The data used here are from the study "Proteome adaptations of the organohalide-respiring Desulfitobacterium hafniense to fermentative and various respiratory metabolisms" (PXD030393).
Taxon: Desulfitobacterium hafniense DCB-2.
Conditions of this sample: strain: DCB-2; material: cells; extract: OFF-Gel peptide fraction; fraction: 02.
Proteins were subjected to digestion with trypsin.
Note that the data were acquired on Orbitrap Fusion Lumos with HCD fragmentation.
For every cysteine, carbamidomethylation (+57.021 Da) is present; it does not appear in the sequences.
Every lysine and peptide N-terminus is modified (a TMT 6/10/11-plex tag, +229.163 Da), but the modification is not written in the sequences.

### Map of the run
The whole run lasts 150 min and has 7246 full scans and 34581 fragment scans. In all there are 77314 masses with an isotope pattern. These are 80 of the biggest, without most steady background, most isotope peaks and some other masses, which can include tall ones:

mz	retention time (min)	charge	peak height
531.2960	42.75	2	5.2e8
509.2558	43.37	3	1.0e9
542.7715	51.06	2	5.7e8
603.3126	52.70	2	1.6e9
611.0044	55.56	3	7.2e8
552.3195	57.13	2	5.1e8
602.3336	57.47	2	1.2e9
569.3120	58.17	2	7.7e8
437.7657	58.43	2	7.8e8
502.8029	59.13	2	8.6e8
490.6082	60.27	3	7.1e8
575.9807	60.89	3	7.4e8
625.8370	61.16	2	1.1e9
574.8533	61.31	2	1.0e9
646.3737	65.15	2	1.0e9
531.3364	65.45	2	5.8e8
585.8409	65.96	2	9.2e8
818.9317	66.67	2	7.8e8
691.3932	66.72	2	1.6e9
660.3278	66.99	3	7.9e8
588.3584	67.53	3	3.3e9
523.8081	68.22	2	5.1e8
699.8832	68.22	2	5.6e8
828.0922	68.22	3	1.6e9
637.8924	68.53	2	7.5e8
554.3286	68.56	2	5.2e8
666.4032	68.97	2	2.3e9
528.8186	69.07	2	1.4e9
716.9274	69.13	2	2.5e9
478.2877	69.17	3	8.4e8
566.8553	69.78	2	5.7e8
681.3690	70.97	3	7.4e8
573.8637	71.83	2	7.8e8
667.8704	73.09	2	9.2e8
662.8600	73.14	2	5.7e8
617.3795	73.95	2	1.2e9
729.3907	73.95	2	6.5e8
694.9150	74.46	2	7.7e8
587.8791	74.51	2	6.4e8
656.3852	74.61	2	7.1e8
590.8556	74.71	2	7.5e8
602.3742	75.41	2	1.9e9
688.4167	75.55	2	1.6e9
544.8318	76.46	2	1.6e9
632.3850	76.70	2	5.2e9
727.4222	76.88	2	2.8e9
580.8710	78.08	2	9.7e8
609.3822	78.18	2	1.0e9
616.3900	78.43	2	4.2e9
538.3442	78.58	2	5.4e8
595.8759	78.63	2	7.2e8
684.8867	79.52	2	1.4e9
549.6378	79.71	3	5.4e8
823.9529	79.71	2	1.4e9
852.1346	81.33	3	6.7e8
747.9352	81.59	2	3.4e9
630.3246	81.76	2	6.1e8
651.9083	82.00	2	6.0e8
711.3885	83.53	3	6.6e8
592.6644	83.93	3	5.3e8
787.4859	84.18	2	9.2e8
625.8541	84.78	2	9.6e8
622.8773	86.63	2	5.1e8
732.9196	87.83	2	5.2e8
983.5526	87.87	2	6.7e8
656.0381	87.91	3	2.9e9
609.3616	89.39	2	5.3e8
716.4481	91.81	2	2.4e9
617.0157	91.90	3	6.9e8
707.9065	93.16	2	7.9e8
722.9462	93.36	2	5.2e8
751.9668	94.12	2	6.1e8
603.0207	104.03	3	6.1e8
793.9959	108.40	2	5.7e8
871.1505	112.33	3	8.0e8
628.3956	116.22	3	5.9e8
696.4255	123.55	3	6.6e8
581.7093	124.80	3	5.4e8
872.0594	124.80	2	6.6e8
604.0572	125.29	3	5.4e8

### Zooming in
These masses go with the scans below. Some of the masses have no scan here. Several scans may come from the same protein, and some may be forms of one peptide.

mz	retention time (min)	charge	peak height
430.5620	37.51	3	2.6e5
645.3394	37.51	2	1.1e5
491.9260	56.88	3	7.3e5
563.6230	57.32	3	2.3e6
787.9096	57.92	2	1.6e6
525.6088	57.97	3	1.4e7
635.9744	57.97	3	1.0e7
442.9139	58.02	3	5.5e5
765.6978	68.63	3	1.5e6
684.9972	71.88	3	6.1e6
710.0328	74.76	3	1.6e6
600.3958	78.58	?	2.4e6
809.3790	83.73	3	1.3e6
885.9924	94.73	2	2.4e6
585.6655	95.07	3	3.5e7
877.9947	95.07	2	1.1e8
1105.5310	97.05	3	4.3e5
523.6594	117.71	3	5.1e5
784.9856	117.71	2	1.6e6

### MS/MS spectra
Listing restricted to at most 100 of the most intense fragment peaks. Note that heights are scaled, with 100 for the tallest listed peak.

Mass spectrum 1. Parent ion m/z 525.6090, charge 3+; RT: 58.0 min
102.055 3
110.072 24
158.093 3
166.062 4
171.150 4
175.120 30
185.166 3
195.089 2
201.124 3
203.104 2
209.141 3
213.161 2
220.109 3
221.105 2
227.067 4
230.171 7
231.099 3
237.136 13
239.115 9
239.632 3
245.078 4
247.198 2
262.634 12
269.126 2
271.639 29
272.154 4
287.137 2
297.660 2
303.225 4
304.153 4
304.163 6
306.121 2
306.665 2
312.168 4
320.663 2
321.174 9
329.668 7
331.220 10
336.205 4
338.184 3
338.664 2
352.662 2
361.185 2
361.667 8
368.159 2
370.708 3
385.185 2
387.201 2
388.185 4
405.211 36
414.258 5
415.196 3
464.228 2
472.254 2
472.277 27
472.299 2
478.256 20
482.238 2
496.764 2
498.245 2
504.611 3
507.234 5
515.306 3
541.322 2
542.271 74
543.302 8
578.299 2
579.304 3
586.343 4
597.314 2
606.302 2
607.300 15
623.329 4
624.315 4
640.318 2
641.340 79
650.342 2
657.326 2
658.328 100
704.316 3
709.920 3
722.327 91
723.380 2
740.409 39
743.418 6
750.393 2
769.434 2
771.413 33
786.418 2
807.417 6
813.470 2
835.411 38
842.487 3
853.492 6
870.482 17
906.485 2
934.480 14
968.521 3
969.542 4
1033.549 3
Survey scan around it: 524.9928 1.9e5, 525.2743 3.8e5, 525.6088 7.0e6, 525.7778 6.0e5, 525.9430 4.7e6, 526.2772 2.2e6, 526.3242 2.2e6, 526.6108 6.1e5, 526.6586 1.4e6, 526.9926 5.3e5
Top candidate: TM[Oxidation]EDIVVHTER (prob. 0.99)
Peak annotations: 658.33 b4-CH4SO; 722.33 b4; 641.34 y5; 542.27 y4; 740.41 y6; 835.41 b5; 405.21 y3; 771.41 b5-CH4SO; 175.12 y1; 271.64 y4^2; 110.07 immonium H; 478.26 b2; 870.48 b6-CH4SO; 607.30 b3; 934.48 b6; 237.14 VH internal; 262.63 y4-H2O^2; 331.22 b1; 321.17 y5^2; 239.12 HT internal; 543.30 b3-CH4SO; 230.17 cleaved tag; 807.42 a5; 853.49 y7; 304.16 y2; 414.26 b2-CH4SO; 624.32 y5-NH3; 303.23 a1; 336.21 VVH internal; 623.33 y5-H2O; 388.19 y3-NH3; 245.08 ED internal; 312.17 y5-H2O^2; 227.07 ED-H2O internal; 704.32 b4-H2O; 370.71 y6^2; 102.06 immonium E; 231.10 TE internal; 158.09 y1-NH3; 185.17 IV-CO internal; 1033.55 b7; 209.14 VH-CO internal; 579.30 a3; 338.18 VHT internal; 968.52 y8; 368.16 HTE internal; 387.20 y3-H2O; 906.49 a6; 203.10 TE-CO internal; 723.38 y6-NH3; 213.16 IV internal; 221.11 HT-H2O internal; 287.14 y2-NH3

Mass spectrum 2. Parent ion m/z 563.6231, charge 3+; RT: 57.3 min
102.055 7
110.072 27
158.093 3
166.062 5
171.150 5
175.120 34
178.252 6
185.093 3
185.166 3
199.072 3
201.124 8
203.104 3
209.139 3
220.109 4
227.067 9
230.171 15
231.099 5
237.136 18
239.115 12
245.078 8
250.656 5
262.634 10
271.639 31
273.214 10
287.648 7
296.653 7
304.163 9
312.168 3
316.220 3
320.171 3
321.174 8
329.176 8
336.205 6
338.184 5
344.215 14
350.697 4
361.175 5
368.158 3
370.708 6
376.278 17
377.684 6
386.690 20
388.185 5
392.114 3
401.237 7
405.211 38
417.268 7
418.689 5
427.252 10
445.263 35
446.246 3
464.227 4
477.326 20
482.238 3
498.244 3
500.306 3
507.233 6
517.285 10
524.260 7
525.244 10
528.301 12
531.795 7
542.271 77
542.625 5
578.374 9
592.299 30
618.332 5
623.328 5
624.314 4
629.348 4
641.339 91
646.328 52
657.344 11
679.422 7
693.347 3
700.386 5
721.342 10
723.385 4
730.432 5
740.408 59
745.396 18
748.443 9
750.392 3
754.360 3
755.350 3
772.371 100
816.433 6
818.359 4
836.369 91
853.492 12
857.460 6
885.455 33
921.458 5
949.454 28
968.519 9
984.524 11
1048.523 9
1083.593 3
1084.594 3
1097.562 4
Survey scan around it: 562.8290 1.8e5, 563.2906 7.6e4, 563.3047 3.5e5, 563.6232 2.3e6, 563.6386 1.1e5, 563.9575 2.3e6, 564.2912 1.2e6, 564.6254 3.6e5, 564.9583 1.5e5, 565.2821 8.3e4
Relative to scan 1, this peptide measures about 114.04 Da heavier. Shared peaks include that scan's y4, y4^2, y5, y5^2, y6, y6^2, y7 and y8. Moved by the same mass: that scan's b1 to 445.26 (b2 here), b2 to 592.30 (b3 here), b3 to 721.34 (b4 here), b4 to 836.37 (b5 here), b5 to 949.45 (b6 here).
Top candidate: NTM[Oxidation]EDIVVHTER (prob. 0.99)
Peak annotations: 772.37 b5-CH4SO; 836.37 b5; 641.34 y5; 542.27 y4; 740.41 y6; 405.21 y3; 445.26 b2; 175.12 y1; 885.46 b6-CH4SO; 271.64 y4^2; 592.30 b3; 949.45 b6; 110.07 immonium H; 237.14 VH internal; 230.17 cleaved tag; 344.22 b1; 528.30 b3-CH4SO; 853.49 y7; 239.12 HT internal; 657.34 b4-CH4SO; 984.52 b7-CH4SO; 262.63 y4-H2O^2; 525.24 y4-NH3; 721.34 b4; 427.25 y7^2; 968.52 y8; 304.16 y2; 1048.52 b7; 227.07 ED-H2O internal; 245.08 ED internal; 321.17 y5^2; 102.06 immonium E; 417.27 a2; 524.26 y4-H2O; 370.71 y6^2; 336.21 VVH internal; 921.46 a6; 388.19 y3-NH3; 338.18 VHT internal; 231.10 TE internal; 623.33 y5-H2O; 624.31 y5-NH3; 1097.56 y9; 818.36 b5-H2O; 723.39 y6-NH3; 320.17 VHT-H2O internal; 158.09 y1-NH3; 312.17 y5-H2O^2; 368.16 HTE internal; 693.35 b10^2; 209.14 VH-CO internal; 1084.59 b8-CH4SO M+1; 203.10 TE-CO internal; 1083.59 b8-CH4SO; 316.22 a1; 392.11 M[Oxidation]ED internal

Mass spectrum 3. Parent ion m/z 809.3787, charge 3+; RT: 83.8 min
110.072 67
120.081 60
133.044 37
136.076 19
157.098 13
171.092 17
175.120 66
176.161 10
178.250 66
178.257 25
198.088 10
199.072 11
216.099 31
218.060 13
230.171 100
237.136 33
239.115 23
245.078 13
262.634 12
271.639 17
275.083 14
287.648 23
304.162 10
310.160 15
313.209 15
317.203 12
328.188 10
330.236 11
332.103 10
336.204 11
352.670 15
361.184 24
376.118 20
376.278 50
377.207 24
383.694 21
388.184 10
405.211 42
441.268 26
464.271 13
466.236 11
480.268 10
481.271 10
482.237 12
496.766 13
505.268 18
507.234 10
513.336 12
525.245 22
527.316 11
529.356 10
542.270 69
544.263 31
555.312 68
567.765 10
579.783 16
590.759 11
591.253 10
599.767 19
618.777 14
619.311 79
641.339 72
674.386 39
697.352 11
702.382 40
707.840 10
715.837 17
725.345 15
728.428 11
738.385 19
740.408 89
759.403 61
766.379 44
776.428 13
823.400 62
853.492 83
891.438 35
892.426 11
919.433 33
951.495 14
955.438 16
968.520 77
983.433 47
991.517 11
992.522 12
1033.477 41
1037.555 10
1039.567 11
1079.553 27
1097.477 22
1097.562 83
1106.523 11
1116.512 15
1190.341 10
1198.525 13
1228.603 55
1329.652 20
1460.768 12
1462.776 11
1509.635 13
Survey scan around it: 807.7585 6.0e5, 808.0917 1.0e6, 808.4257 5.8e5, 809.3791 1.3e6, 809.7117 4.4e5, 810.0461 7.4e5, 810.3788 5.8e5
Against scan 2, the neutral mass is about 737.27 Da heavier. Shared peaks include scan 2's y3, y4, y4^2, y5, y6, y7, y8 and y9.
Top candidate: M[Oxidation]QNFGCNTMEDIVVHTER (prob. 0.99)
Peak annotations: 230.17 cleaved tag; 740.41 y6; 1097.56 y9; 853.49 y7; 619.31 b3; 968.52 y8; 641.34 y5; 542.27 y4; 555.31 b3-CH4SO; 110.07 immonium H; 175.12 y1; 823.40 b5; 759.40 b5-CH4SO; 120.08 immonium F; 1228.60 y10; 983.43 b6; 766.38 b4; 405.21 y3; 1033.48 b7-CH4SO; 702.38 b4-CH4SO; 133.04 immonium C(cam); 237.14 VH internal; 919.43 b6-CH4SO; 216.10 NT internal; 1079.55 y9-H2O; 441.27 b2-CH4SO; 377.21 b1; 239.12 HT internal; 525.25 y4-NH3; 1097.48 b7; 1329.65 y11; 376.12 MED internal; 738.39 a4; 505.27 b2; 271.64 y4^2; 955.44 a6; 951.50 y8-NH3; 275.08 CN internal; 218.06 GC internal; 1198.53 b8; 245.08 ED internal; 1509.64 b11-CH4SO; 262.63 y4-H2O^2; 336.20 VVH internal; 388.18 y3-NH3; 328.19 DIV internal; 198.09 NT-H2O internal; 304.16 y2; 332.10 GCN internal

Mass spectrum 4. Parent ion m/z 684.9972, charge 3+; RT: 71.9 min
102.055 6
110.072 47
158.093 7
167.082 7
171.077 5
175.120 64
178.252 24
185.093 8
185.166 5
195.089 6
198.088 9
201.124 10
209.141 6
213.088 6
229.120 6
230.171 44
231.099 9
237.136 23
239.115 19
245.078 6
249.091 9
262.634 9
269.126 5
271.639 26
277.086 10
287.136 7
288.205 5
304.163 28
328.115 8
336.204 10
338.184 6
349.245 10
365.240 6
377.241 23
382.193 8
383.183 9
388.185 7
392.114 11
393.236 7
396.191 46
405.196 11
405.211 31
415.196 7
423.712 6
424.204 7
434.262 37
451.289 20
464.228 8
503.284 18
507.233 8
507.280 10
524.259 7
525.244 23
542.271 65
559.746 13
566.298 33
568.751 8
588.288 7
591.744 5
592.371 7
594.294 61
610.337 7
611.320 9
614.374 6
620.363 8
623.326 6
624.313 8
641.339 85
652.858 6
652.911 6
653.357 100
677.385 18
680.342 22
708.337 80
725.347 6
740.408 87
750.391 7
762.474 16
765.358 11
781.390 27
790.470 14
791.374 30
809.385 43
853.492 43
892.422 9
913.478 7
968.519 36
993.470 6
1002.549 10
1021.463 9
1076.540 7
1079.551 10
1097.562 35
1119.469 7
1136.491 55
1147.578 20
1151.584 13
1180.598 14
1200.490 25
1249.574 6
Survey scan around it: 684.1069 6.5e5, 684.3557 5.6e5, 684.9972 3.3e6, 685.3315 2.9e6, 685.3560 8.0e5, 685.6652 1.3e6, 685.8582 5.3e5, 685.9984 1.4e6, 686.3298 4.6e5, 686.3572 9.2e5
Relative to scan 2, the neutral mass is about 364.12 Da heavier. Recurring here: scan 2's y3, y4, y4^2, y5, y6, y7, y8 and y9. Shifted by that mass: that scan's b1 to 708.34 (b4 here), b2 to 809.39 (b5 here), b5 to 1200.49 (b8 here).
Top candidate: FGCNTM[Oxidation]EDIVVHTER (prob. 0.99)
Peak annotations: 740.41 y6; 641.34 y5; 708.34 b4; 542.27 y4; 175.12 y1; 594.29 b3; 1136.49 b8-CH4SO; 110.07 immonium H; 230.17 cleaved tag; 809.39 b5; 853.49 y7; 434.26 b2; 968.52 y8; 1097.56 y9; 566.30 a3; 405.21 y3; 791.37 b5-H2O; 304.16 y2; 781.39 a5; 271.64 y4^2; 1200.49 b8; 525.24 y4-NH3; 237.14 VH internal; 377.24 b1; 680.34 a4; 239.12 HT internal; 1180.60 y10-CH4SO; 392.11 M[Oxidation]ED internal; 1079.55 y9-H2O; 349.25 a1; 277.09 M[Oxidation]E internal; 201.12 DI-CO internal; 336.20 VVH internal; 231.10 TE internal; 249.09 TM[Oxidation] internal; 892.42 b6-CH4SO; 262.63 y4-H2O^2; 1021.46 b7-CH4SO; 624.31 y5-NH3; 158.09 y1-NH3; 524.26 y4-H2O; 287.14 y2-NH3; 388.19 y3-NH3; 338.18 VHT internal; 213.09 TE-H2O internal; 1249.57 b9-CH4SO; 623.33 y5-H2O; 209.14 VH-CO internal; 245.08 ED internal; 102.06 immonium E; 229.12 DI internal

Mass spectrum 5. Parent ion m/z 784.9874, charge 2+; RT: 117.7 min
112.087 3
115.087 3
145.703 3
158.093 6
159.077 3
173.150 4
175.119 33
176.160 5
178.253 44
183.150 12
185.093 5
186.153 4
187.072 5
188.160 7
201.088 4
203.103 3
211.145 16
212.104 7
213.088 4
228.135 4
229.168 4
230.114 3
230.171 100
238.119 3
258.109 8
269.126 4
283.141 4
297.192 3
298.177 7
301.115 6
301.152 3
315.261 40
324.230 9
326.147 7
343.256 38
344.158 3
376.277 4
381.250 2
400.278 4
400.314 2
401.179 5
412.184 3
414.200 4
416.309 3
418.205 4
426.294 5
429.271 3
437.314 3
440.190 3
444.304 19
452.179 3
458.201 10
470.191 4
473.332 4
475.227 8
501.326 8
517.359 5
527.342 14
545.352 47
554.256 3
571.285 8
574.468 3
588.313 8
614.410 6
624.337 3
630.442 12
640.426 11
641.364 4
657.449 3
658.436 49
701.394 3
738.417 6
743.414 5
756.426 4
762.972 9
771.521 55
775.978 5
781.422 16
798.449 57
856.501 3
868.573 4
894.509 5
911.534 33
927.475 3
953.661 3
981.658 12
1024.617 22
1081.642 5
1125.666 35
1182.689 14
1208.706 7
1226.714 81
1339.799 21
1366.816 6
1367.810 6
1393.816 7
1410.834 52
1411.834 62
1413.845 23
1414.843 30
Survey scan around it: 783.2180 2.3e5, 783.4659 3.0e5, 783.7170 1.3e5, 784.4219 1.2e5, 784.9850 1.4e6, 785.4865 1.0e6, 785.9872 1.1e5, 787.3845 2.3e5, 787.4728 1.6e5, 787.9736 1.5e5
Top candidate: ITTILPILGGGER (prob. 0.99)
Peak annotations: 230.17 cleaved tag; 1226.71 y12; 798.45 y8; 771.52 b5; 658.44 b4; 545.35 b3; 315.26 a1; 343.26 b1; 1125.67 y11; 175.12 y1; 911.53 y9; 1024.62 y10; 444.30 b2; 211.15 LP internal; 781.42 y8-NH3; 527.34 b3-H2O; 630.44 a4; 981.66 b7; 183.15 LP-CO internal; 640.43 b4-H2O; 458.20 y5-NH3; 324.23 ILP internal; 571.29 y6-NH3; 475.23 y5; 588.31 y6; 1208.71 y12-H2O; 158.09 y1-NH3; 301.12 GGGE internal; 187.07 GE internal; 401.18 y4-NH3; 894.51 y9-NH3; 775.98 p-H2O^2; 517.36 a3; 185.09 TT-H2O internal; 426.29 b2-H2O; 868.57 b6; 418.21 y4; 228.14 LGG internal; 344.16 y3-NH3; 416.31 a2; 203.10 TT internal; 953.66 a7; 429.27 TTIL internal; 159.08 GE-CO internal; 112.09 immonium R-NH3; 437.31 ILPI internal; 701.39 y7; 381.25 PILG internal

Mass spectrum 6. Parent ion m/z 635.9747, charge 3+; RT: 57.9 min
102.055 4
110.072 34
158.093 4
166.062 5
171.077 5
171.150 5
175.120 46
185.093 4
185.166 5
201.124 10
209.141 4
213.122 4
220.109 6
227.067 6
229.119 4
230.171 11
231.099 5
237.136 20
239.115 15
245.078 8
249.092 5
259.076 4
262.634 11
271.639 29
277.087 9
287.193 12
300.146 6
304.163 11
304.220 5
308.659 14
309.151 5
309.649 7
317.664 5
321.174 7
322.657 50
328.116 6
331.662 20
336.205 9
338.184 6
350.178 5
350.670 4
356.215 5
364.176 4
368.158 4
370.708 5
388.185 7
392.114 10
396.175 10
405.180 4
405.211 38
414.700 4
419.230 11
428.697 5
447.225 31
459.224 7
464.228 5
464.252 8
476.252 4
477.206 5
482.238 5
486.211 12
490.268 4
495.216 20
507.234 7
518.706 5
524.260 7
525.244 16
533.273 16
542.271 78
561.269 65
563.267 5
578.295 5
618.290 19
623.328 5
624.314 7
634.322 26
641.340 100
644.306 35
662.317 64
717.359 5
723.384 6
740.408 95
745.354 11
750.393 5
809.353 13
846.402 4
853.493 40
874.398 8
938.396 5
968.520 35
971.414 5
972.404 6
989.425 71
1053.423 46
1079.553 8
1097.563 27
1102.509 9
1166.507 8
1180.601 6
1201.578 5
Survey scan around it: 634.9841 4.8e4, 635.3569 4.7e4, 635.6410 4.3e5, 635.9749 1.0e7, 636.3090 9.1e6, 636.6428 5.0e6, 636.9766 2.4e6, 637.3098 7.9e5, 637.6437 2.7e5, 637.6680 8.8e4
Relative to scan 4, the neutral mass is about 147.07 Da lighter. The peaks in common include that scan's y3, y4, y4^2, y5, y6, y7, y8 and y9. Shifted by that mass: scan 4's b2 to 287.19 (b1 here), b3 to 447.23 (b2 here), b4 to 561.27 (b3 here), b5 to 662.32 (b4 here), b8 to 1053.42 (b7 here).
Top candidate: GCNTM[Oxidation]EDIVVHTER (prob. 0.99)
Peak annotations: 641.34 y5; 740.41 y6; 542.27 y4; 989.43 b7-CH4SO; 561.27 b3; 662.32 b4; 1053.42 b7; 175.12 y1; 853.49 y7; 405.21 y3; 644.31 b4-H2O; 968.52 y8; 110.07 immonium H; 447.23 b2; 271.64 y4^2; 1097.56 y9; 634.32 a4; 237.14 VH internal; 525.24 y4-NH3; 533.27 a3; 239.12 HT internal; 809.35 b5; 287.19 b1; 745.35 b5-CH4SO; 304.16 y2; 419.23 a2; 230.17 cleaved tag; 262.63 y4-H2O^2; 201.12 DI-CO internal; 392.11 M[Oxidation]ED internal; 277.09 M[Oxidation]E internal; 1102.51 b8-CH4SO; 336.21 VVH internal; 245.08 ED internal; 1166.51 b8; 874.40 b6-CH4SO; 1079.55 y9-H2O; 624.31 y5-NH3; 524.26 y4-H2O; 321.17 y5^2; 388.19 y3-NH3; 338.18 VHT internal; 227.07 ED-H2O internal; 1180.60 y10-CH4SO; 723.38 y6-NH3; 231.10 TE internal; 938.40 b6; 1201.58 b9-CH4SO; 623.33 y5-H2O; 249.09 TM[Oxidation] internal; 370.71 y6^2; 102.06 immonium E; 368.16 HTE internal; 209.14 VH-CO internal; 229.12 DI internal; 259.08 M[Oxidation]E-H2O internal; 476.25 y8-NH3^2; 158.09 y1-NH3

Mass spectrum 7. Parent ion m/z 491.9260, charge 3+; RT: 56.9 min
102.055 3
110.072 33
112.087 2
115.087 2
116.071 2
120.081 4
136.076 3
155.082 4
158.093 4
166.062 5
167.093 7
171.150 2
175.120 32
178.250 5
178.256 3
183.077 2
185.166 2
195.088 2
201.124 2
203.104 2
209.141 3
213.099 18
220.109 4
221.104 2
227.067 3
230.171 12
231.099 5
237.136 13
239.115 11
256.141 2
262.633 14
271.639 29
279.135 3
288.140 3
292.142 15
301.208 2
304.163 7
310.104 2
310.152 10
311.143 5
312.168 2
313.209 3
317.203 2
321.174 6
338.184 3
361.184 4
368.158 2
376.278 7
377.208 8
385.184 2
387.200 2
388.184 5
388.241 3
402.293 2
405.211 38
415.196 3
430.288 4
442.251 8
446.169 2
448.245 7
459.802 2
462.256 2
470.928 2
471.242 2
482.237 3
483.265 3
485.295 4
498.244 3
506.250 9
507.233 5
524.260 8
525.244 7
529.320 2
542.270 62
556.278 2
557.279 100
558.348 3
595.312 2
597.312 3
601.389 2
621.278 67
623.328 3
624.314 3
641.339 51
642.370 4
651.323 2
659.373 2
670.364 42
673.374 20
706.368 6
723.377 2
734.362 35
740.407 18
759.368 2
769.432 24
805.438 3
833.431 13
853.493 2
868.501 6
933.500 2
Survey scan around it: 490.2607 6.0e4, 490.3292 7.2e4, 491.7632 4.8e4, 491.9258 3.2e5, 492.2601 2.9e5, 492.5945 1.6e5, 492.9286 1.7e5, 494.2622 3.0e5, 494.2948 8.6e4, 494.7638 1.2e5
Compared with scan 1, this peptide measures about 101.05 Da lighter. Recurring here: scan 1's y2, y3, y4, y4^2, y5, y5^2, y6 and y7. Moved by the same mass: that scan's b2 to 377.21 (b1 here), b3 to 506.25 (b2 here), b4 to 621.28 (b3 here), b5 to 734.36 (b4 here), b6 to 833.43 (b5 here).
Top candidate: M[Oxidation]EDIVVHTER (prob. 0.99)
Peak annotations: 557.28 b3-CH4SO; 621.28 b3; 542.27 y4; 641.34 y5; 670.36 b4-CH4SO; 405.21 y3; 734.36 b4; 110.07 immonium H; 175.12 y1; 271.64 y4^2; 769.43 b5-CH4SO; 740.41 y6; 262.63 y4-H2O^2; 833.43 b5; 237.14 VH internal; 230.17 cleaved tag; 239.12 HT internal; 506.25 b2; 377.21 b1; 442.25 b2-CH4SO; 524.26 y4-H2O; 525.24 y4-NH3; 304.16 y2; 868.50 b6-CH4SO; 321.17 y5^2; 706.37 a4; 231.10 TE internal; 388.18 y3-NH3; 158.09 y1-NH3; 624.31 y5-NH3; 209.14 VH-CO internal; 338.18 VHT internal; 623.33 y5-H2O; 805.44 a5; 102.06 immonium E; 203.10 TE-CO internal; 312.17 y5-H2O^2; 221.10 HT-H2O internal; 387.20 y3-H2O; 368.16 HTE internal; 723.38 y6-NH3; 112.09 immonium R-NH3; 853.49 y7

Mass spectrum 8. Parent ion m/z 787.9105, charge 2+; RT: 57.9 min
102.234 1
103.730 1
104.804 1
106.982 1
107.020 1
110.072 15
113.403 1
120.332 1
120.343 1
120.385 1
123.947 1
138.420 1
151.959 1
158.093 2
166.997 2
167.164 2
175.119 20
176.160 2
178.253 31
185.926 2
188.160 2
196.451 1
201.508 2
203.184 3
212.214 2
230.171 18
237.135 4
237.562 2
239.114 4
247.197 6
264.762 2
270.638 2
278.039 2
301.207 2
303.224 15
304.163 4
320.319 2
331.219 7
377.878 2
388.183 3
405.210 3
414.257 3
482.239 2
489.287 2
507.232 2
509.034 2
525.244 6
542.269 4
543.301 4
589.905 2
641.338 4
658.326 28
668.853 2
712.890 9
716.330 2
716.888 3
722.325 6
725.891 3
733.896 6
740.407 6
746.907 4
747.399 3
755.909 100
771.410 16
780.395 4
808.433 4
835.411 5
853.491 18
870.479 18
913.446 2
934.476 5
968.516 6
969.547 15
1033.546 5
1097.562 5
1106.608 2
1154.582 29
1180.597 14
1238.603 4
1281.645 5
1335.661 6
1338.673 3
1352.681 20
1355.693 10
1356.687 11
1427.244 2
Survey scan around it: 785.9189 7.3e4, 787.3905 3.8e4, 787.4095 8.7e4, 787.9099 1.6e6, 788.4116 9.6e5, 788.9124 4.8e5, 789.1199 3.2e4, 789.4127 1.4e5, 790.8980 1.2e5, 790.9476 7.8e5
The same neutral mass as scan 1, in a different charge state and at about the same time. Shared peaks include scan 1's y1, y2, y3, y4, y5, y6, y7 and y8.
Top candidate: TM[Oxidation]EDIVVHTER (prob. 0.99)
Peak annotations: 755.91 p-CH4SO^2; 658.33 b4-CH4SO; 175.12 y1; 853.49 y7; 230.17 cleaved tag; 870.48 b6-CH4SO; 771.41 b5-CH4SO; 969.55 b7-CH4SO; 110.07 immonium H; 303.22 a1; 1180.60 y10-CH4SO; 331.22 b1; 722.33 b4; 525.24 y4-NH3; 740.41 y6; 968.52 y8; 934.48 b6; 835.41 b5; 1097.56 y9; 1033.55 b7; 304.16 y2; 542.27 y4; 641.34 y5; 543.30 b3-CH4SO; 414.26 b2-CH4SO; 405.21 y3; 388.18 y3-NH3; 1106.61 b8-CH4SO; 158.09 y1-NH3

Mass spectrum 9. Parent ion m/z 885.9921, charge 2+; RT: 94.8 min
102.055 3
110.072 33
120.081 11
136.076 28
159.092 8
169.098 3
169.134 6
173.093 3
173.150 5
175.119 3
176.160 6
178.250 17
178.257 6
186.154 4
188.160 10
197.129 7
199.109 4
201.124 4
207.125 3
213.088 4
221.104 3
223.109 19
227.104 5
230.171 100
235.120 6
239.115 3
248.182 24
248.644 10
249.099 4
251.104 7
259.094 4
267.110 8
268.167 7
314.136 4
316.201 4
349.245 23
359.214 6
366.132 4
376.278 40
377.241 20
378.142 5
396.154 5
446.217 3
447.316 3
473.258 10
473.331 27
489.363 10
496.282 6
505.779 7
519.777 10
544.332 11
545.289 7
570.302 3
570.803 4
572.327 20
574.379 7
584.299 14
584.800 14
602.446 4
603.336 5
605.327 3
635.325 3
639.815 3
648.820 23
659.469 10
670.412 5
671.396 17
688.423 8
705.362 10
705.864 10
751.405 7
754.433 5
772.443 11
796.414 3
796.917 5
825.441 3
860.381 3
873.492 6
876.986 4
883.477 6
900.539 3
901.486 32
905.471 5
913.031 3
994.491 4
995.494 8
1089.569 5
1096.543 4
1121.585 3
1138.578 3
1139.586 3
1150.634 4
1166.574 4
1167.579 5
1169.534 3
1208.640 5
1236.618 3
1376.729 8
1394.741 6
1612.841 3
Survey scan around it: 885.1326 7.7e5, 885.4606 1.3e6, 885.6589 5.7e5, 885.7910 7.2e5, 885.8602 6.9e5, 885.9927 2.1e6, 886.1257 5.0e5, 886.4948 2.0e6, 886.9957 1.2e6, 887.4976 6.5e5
Top candidate: unknown

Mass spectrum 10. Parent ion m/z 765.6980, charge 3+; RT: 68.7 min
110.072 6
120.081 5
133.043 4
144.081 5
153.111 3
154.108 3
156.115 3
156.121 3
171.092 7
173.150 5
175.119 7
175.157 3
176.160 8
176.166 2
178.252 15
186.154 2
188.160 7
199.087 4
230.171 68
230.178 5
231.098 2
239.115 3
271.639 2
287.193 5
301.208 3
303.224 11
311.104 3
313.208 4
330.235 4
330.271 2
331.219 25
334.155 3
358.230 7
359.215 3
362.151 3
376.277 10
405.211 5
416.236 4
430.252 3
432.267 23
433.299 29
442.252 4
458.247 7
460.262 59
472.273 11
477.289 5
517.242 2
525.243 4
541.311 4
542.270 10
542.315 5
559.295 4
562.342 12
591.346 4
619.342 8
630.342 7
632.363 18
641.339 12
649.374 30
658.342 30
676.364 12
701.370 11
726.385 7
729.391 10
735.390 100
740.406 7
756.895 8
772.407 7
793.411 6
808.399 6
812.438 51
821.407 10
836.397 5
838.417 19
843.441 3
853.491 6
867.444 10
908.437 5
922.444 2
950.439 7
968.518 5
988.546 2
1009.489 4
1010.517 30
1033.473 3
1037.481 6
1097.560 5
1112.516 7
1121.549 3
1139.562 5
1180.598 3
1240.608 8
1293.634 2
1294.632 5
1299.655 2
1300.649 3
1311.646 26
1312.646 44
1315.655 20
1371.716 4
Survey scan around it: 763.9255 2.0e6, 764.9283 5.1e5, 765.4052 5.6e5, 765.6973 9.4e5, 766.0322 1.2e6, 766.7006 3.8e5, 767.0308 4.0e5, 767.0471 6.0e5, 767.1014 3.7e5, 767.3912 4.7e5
Relative to scan 3, the neutral mass is about 131.04 Da lighter. The peaks in common include that scan's y3, y4, y4^2, y5, y6, y7, y8 and y9.
Top candidate: QNFGCNTM[Oxidation]EDIVVHTER (prob. 0.99)
Peak annotations: 230.17 cleaved tag; 641.34 y5; 676.36 b4; 472.27 b2; 542.27 y4; 619.34 b3; 175.12 y1; 950.44 b6; 358.23 b1; 740.41 y6; 110.07 immonium H; 853.49 y7; 808.40 a5; 968.52 y8; 405.21 y3; 836.40 b5; 1097.56 y9; 120.08 immonium F; 591.35 a3; 330.24 a1; 133.04 immonium C(cam); 525.24 y4-NH3; 1180.60 y10-CH4SO; 1033.47 b7-H2O; 271.64 y4^2; 922.44 a6

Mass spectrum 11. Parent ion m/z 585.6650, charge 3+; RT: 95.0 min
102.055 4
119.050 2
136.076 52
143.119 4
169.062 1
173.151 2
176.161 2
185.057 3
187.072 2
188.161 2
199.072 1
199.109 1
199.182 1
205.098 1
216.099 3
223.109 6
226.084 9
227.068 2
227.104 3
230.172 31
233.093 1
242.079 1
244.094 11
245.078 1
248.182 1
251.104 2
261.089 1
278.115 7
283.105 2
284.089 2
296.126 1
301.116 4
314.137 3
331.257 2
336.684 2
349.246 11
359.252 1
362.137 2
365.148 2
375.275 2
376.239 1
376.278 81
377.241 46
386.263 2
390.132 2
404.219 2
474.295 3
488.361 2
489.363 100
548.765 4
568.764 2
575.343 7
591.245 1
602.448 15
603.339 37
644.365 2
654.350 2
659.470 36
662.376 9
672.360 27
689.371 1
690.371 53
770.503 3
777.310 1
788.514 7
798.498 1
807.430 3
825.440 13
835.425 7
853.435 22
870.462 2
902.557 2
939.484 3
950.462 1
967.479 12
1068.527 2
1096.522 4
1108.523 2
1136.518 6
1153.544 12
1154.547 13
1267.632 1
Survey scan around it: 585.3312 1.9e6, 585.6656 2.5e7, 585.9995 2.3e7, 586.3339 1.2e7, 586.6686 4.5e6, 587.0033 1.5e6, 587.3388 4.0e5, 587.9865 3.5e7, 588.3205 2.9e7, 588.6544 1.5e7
Top candidate: FPESYNEGLLK (prob. 0.99)
Peak annotations: 489.36 y2; 376.28 y1; 690.37 b4; 136.08 immonium Y; 377.24 b1; 603.34 b3; 659.47 y4; 230.17 cleaved tag; 672.36 b4-H2O; 853.44 b5; 602.45 y3; 1154.55 b8 M+1; 825.44 a5; 1153.54 b8; 967.48 b6; 244.09 NE internal; 349.25 a1; 662.38 a4; 226.08 NE-H2O internal; 575.34 a3; 788.51 y5; 278.12 YN internal; 835.43 b5-H2O; 223.11 SY-CO internal; 1136.52 b8-NH3; 102.06 immonium E; 301.12 NEG internal; 1096.52 b7; 770.50 y5-H2O; 939.48 a6; 216.10 NE-CO internal; 474.30 b2; 314.14 PES internal; 227.10 PE internal; 902.56 y6; 187.07 EG internal; 283.11 NEG-H2O internal; 251.10 SY internal; 1068.53 a7; 365.15 SYN internal; 359.25 y1-NH3; 233.09 SY-H2O internal; 296.13 PES-H2O internal; 169.06 EG-H2O internal; 591.25 PESYN internal; 199.11 PE-CO internal

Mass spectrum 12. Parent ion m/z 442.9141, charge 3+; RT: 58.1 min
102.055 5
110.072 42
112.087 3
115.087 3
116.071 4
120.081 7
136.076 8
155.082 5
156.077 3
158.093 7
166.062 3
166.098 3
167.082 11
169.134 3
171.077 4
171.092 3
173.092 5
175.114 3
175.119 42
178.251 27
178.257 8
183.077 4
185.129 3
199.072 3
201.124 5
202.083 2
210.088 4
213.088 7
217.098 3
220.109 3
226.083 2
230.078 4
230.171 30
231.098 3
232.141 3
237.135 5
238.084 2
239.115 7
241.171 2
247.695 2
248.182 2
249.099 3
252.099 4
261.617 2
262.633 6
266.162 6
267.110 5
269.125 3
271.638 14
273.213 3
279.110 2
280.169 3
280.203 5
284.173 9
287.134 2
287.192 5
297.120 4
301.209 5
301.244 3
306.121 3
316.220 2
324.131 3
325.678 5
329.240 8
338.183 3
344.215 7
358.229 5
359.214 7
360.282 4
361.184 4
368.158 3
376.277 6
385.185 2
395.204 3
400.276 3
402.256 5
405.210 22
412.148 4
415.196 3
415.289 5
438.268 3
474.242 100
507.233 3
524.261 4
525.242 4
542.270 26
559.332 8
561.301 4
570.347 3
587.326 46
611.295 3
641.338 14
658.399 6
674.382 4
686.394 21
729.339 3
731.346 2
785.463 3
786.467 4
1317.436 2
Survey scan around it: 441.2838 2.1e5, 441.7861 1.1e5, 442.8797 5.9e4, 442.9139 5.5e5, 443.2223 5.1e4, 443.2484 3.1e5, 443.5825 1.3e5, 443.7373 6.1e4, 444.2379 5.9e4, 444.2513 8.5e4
Against scan 7, the neutral mass is about 147.04 Da lighter. Shared peaks include that scan's y1, y3, y4, y4^2 and y5. Moved by the same mass: that scan's b2 to 359.21 (b1 here), b3 to 474.24 (b2 here), b4 to 587.33 (b3 here), b5 to 686.39 (b4 here).
Top candidate: EDIVVHTER (prob. 0.99)
Peak annotations: 474.24 b2; 587.33 b3; 110.07 immonium H; 175.12 y1; 230.17 cleaved tag; 542.27 y4; 405.21 y3; 686.39 b4; 271.64 y4^2; 641.34 y5; 559.33 a3; 213.09 TE-H2O internal; 158.09 y1-NH3; 359.21 b1; 239.12 HT internal; 262.63 y4-H2O^2; 658.40 a4; 102.06 immonium E; 237.14 VH internal; 524.26 y4-H2O; 525.24 y4-NH3; 231.10 TE internal; 338.18 VHT internal; 112.09 immonium R-NH3; 785.46 b5; 368.16 HTE internal; 287.13 y2-NH3

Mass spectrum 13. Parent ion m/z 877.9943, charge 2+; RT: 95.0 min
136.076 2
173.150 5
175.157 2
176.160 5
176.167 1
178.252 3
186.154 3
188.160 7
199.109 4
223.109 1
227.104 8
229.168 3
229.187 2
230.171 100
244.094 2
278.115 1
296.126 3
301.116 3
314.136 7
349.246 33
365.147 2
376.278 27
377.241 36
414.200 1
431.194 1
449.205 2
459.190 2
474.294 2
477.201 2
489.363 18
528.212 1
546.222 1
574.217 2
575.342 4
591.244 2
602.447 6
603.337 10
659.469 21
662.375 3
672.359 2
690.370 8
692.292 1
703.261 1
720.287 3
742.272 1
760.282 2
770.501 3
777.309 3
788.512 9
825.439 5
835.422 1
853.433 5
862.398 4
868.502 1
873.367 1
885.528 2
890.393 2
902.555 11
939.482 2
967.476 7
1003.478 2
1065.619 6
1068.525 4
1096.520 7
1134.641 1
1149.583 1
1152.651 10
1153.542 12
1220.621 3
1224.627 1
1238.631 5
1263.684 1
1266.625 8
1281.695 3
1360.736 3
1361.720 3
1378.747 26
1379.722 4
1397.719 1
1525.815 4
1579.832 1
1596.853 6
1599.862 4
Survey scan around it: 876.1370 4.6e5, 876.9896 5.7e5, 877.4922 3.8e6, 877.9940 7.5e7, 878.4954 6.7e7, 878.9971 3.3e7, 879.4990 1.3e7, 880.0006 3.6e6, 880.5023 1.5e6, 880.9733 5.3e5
The same neutral mass as scan 11, at another charge and at about the same time. Recurring here: scan 11's b7, b8, y1, y2, y3, y4, y5 and y6.
Top candidate: FPESYNEGLLK (prob. 0.99)
Peak annotations: 230.17 cleaved tag; 377.24 b1; 349.25 a1; 376.28 y1; 1378.75 y10; 659.47 y4; 489.36 y2; 1153.54 b8; 902.56 y6; 603.34 b3; 1152.65 y8; 788.51 y5; 1266.63 b9; 227.10 PE internal; 690.37 b4; 967.48 b6; 1096.52 b7; 314.14 PES internal; 602.45 y3; 1065.62 y7; 853.43 b5; 1238.63 a9; 825.44 a5; 199.11 PE-CO internal; 575.34 a3; 1068.53 a7; 1379.72 b10; 296.13 PES-H2O internal; 720.29 PESYNE internal; 770.50 y5-H2O; 301.12 NEG internal; 662.38 a4; 1360.74 y10-H2O; 1281.70 y9; 136.08 immonium Y; 244.09 NE internal; 477.20 PESY internal; 591.24 PESYN internal; 885.53 y6-NH3; 939.48 a6; 474.29 b2; 672.36 b4-H2O; 365.15 SYN internal; 1134.64 y8-H2O; 278.12 YN internal; 1263.68 y9-H2O; 414.20 NEGL internal; 835.42 b5-H2O

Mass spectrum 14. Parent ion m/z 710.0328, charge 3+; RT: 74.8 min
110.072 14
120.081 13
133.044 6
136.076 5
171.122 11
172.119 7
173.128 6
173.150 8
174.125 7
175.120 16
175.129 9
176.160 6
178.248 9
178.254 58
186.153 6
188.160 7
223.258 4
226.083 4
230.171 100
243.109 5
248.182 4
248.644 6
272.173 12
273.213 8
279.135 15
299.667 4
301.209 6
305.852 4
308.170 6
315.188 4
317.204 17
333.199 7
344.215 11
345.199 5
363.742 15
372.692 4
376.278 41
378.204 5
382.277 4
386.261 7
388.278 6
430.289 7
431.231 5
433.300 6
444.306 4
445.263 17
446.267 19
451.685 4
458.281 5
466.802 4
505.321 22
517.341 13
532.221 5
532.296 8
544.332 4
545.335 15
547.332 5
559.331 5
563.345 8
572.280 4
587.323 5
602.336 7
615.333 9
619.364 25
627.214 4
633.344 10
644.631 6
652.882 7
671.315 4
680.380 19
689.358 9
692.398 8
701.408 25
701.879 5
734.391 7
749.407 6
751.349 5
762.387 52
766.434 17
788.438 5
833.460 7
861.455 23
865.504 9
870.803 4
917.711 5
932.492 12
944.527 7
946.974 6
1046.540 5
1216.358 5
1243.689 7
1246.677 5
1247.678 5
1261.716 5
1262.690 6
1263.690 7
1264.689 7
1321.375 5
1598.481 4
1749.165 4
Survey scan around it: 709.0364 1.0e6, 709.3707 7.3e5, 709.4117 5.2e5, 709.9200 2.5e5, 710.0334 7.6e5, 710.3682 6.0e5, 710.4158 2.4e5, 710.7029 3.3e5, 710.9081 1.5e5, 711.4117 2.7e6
Top candidate: SNTTQ[Deamidated]VANGCVFNEK (prob. 0.99)
Peak annotations: 230.17 cleaved tag; 762.39 b5; 376.28 y1; 619.36 y3; 861.46 b6; 505.32 y2; 317.20 b1; 766.43 y4; 120.08 immonium F; 932.49 b7; 633.34 b4; 615.33 b4-H2O; 865.50 y5; 532.30 b3; 833.46 a6; 734.39 a5; 602.34 y3-NH3; 749.41 y4-NH3; 133.04 immonium C(cam); 1046.54 b8; 243.11 ANG internal

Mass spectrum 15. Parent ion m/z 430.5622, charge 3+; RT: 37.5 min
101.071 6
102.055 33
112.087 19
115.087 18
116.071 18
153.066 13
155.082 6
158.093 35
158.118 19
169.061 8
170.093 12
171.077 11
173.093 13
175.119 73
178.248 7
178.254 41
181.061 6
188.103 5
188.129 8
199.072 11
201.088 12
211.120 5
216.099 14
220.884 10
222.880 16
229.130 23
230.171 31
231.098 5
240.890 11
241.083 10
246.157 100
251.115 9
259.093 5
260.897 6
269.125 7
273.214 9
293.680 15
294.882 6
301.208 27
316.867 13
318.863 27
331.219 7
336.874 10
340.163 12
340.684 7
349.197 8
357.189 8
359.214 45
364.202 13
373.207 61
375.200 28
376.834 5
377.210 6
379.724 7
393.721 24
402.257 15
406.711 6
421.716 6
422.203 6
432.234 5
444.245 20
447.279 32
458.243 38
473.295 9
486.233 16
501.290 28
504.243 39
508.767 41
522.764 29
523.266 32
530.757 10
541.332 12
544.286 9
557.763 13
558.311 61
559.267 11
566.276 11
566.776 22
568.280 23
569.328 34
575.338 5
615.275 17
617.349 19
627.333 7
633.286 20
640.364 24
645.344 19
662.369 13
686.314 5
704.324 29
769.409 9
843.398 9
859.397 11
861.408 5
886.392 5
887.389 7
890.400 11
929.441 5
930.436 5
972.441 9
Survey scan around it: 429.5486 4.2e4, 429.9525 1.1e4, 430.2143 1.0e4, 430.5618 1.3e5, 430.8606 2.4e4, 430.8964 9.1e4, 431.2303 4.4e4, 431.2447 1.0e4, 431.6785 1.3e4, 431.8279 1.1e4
Top candidate: AERAEEEAR (prob. 0.99)
Peak annotations: 246.16 y2; 175.12 y1; 504.24 y4; 458.24 b6^2; 158.09 y1-NH3; 569.33 b3-NH3; 102.06 immonium E; 523.27 b7^2 M+1; 230.17 cleaved tag; 704.32 y6; 522.76 b7^2; 375.20 y3; 301.21 b1; 640.36 b4-NH3; 393.72 b5^2; 229.13 y2-NH3; 633.29 y5; 112.09 immonium R-NH3; 615.28 y5-H2O; 486.23 y4-H2O; 402.26 a2; 293.68 b3^2; 769.41 b5-NH3; 972.44 y8-NH3; 273.21 a1; 843.40 y7-NH3; 357.19 y3-H2O; 421.72 y7-H2O^2; 422.20 y7-NH3^2; 188.10 y3^2; 686.31 y6-H2O

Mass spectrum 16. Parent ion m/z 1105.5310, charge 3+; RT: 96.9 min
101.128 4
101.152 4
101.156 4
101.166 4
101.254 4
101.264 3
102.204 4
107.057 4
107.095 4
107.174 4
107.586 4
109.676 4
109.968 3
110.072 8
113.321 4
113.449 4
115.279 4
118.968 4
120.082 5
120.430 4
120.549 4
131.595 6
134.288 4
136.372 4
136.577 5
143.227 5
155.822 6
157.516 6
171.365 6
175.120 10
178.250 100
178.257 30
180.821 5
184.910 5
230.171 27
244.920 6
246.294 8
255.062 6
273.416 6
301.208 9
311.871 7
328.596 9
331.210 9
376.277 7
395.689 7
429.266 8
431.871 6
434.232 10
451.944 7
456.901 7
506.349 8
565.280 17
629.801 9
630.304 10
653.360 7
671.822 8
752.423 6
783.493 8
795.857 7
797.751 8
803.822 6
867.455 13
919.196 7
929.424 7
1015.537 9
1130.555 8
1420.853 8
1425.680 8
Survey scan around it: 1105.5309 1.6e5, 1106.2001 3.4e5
Top candidate: AAGHSVDFDEM[Oxidation]ANVLSESIQSNCYIVGR (prob. 0.90)
Peak annotations: 230.17 cleaved tag; 565.28 b9^2; 867.46 b7; 175.12 y1; 630.30 b10^2 M+1; 434.23 b7^2; 629.80 b10^2; 331.21 y3; 301.21 b1; 110.07 immonium H; 429.27 b3; 1425.68 y12; 653.36 b5; 795.86 b13^2; 752.42 b6; 120.08 immonium F

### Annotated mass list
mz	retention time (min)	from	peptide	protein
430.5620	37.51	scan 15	AERAEEEAR	codY
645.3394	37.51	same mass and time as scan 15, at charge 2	AERAEEEAR	codY
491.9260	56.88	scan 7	M[Oxidation]EDIVVHTER	codY
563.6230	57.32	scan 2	NTM[Oxidation]EDIVVHTER	codY
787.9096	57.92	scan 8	TM[Oxidation]EDIVVHTER	codY
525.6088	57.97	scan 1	TM[Oxidation]EDIVVHTER	codY
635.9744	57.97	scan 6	GCNTM[Oxidation]EDIVVHTER	codY
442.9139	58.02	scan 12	EDIVVHTER	codY
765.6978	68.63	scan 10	QNFGCNTM[Oxidation]EDIVVHTER	codY
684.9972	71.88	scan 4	FGCNTM[Oxidation]EDIVVHTER	codY
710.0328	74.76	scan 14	SNTTQ[Deamidated]VANGCVFNEK	codY
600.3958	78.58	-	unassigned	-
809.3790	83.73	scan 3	M[Oxidation]QNFGCNTMEDIVVHTER	codY
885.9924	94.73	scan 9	unassigned	-
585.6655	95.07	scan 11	FPESYNEGLLK	codY
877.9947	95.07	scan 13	FPESYNEGLLK	codY
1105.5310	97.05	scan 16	AAGHSVDFDEM[Oxidation]ANVLSESIQSNCYIVGR	codY
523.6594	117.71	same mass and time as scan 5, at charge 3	ITTILPILGGGER	codY
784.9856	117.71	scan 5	ITTILPILGGGER	codY

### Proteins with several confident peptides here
- Scans 1, 2, 3, 4, 5, 6, 7, 8, 10, 11, 12, 13, 14, 15 and 16: 13 peptides of Global transcriptional regulator CodY (codY, B8FRG7). These scans cover residues 18-45, 55-83, 89-103, 112-124 and 161-169 of its 262 residues.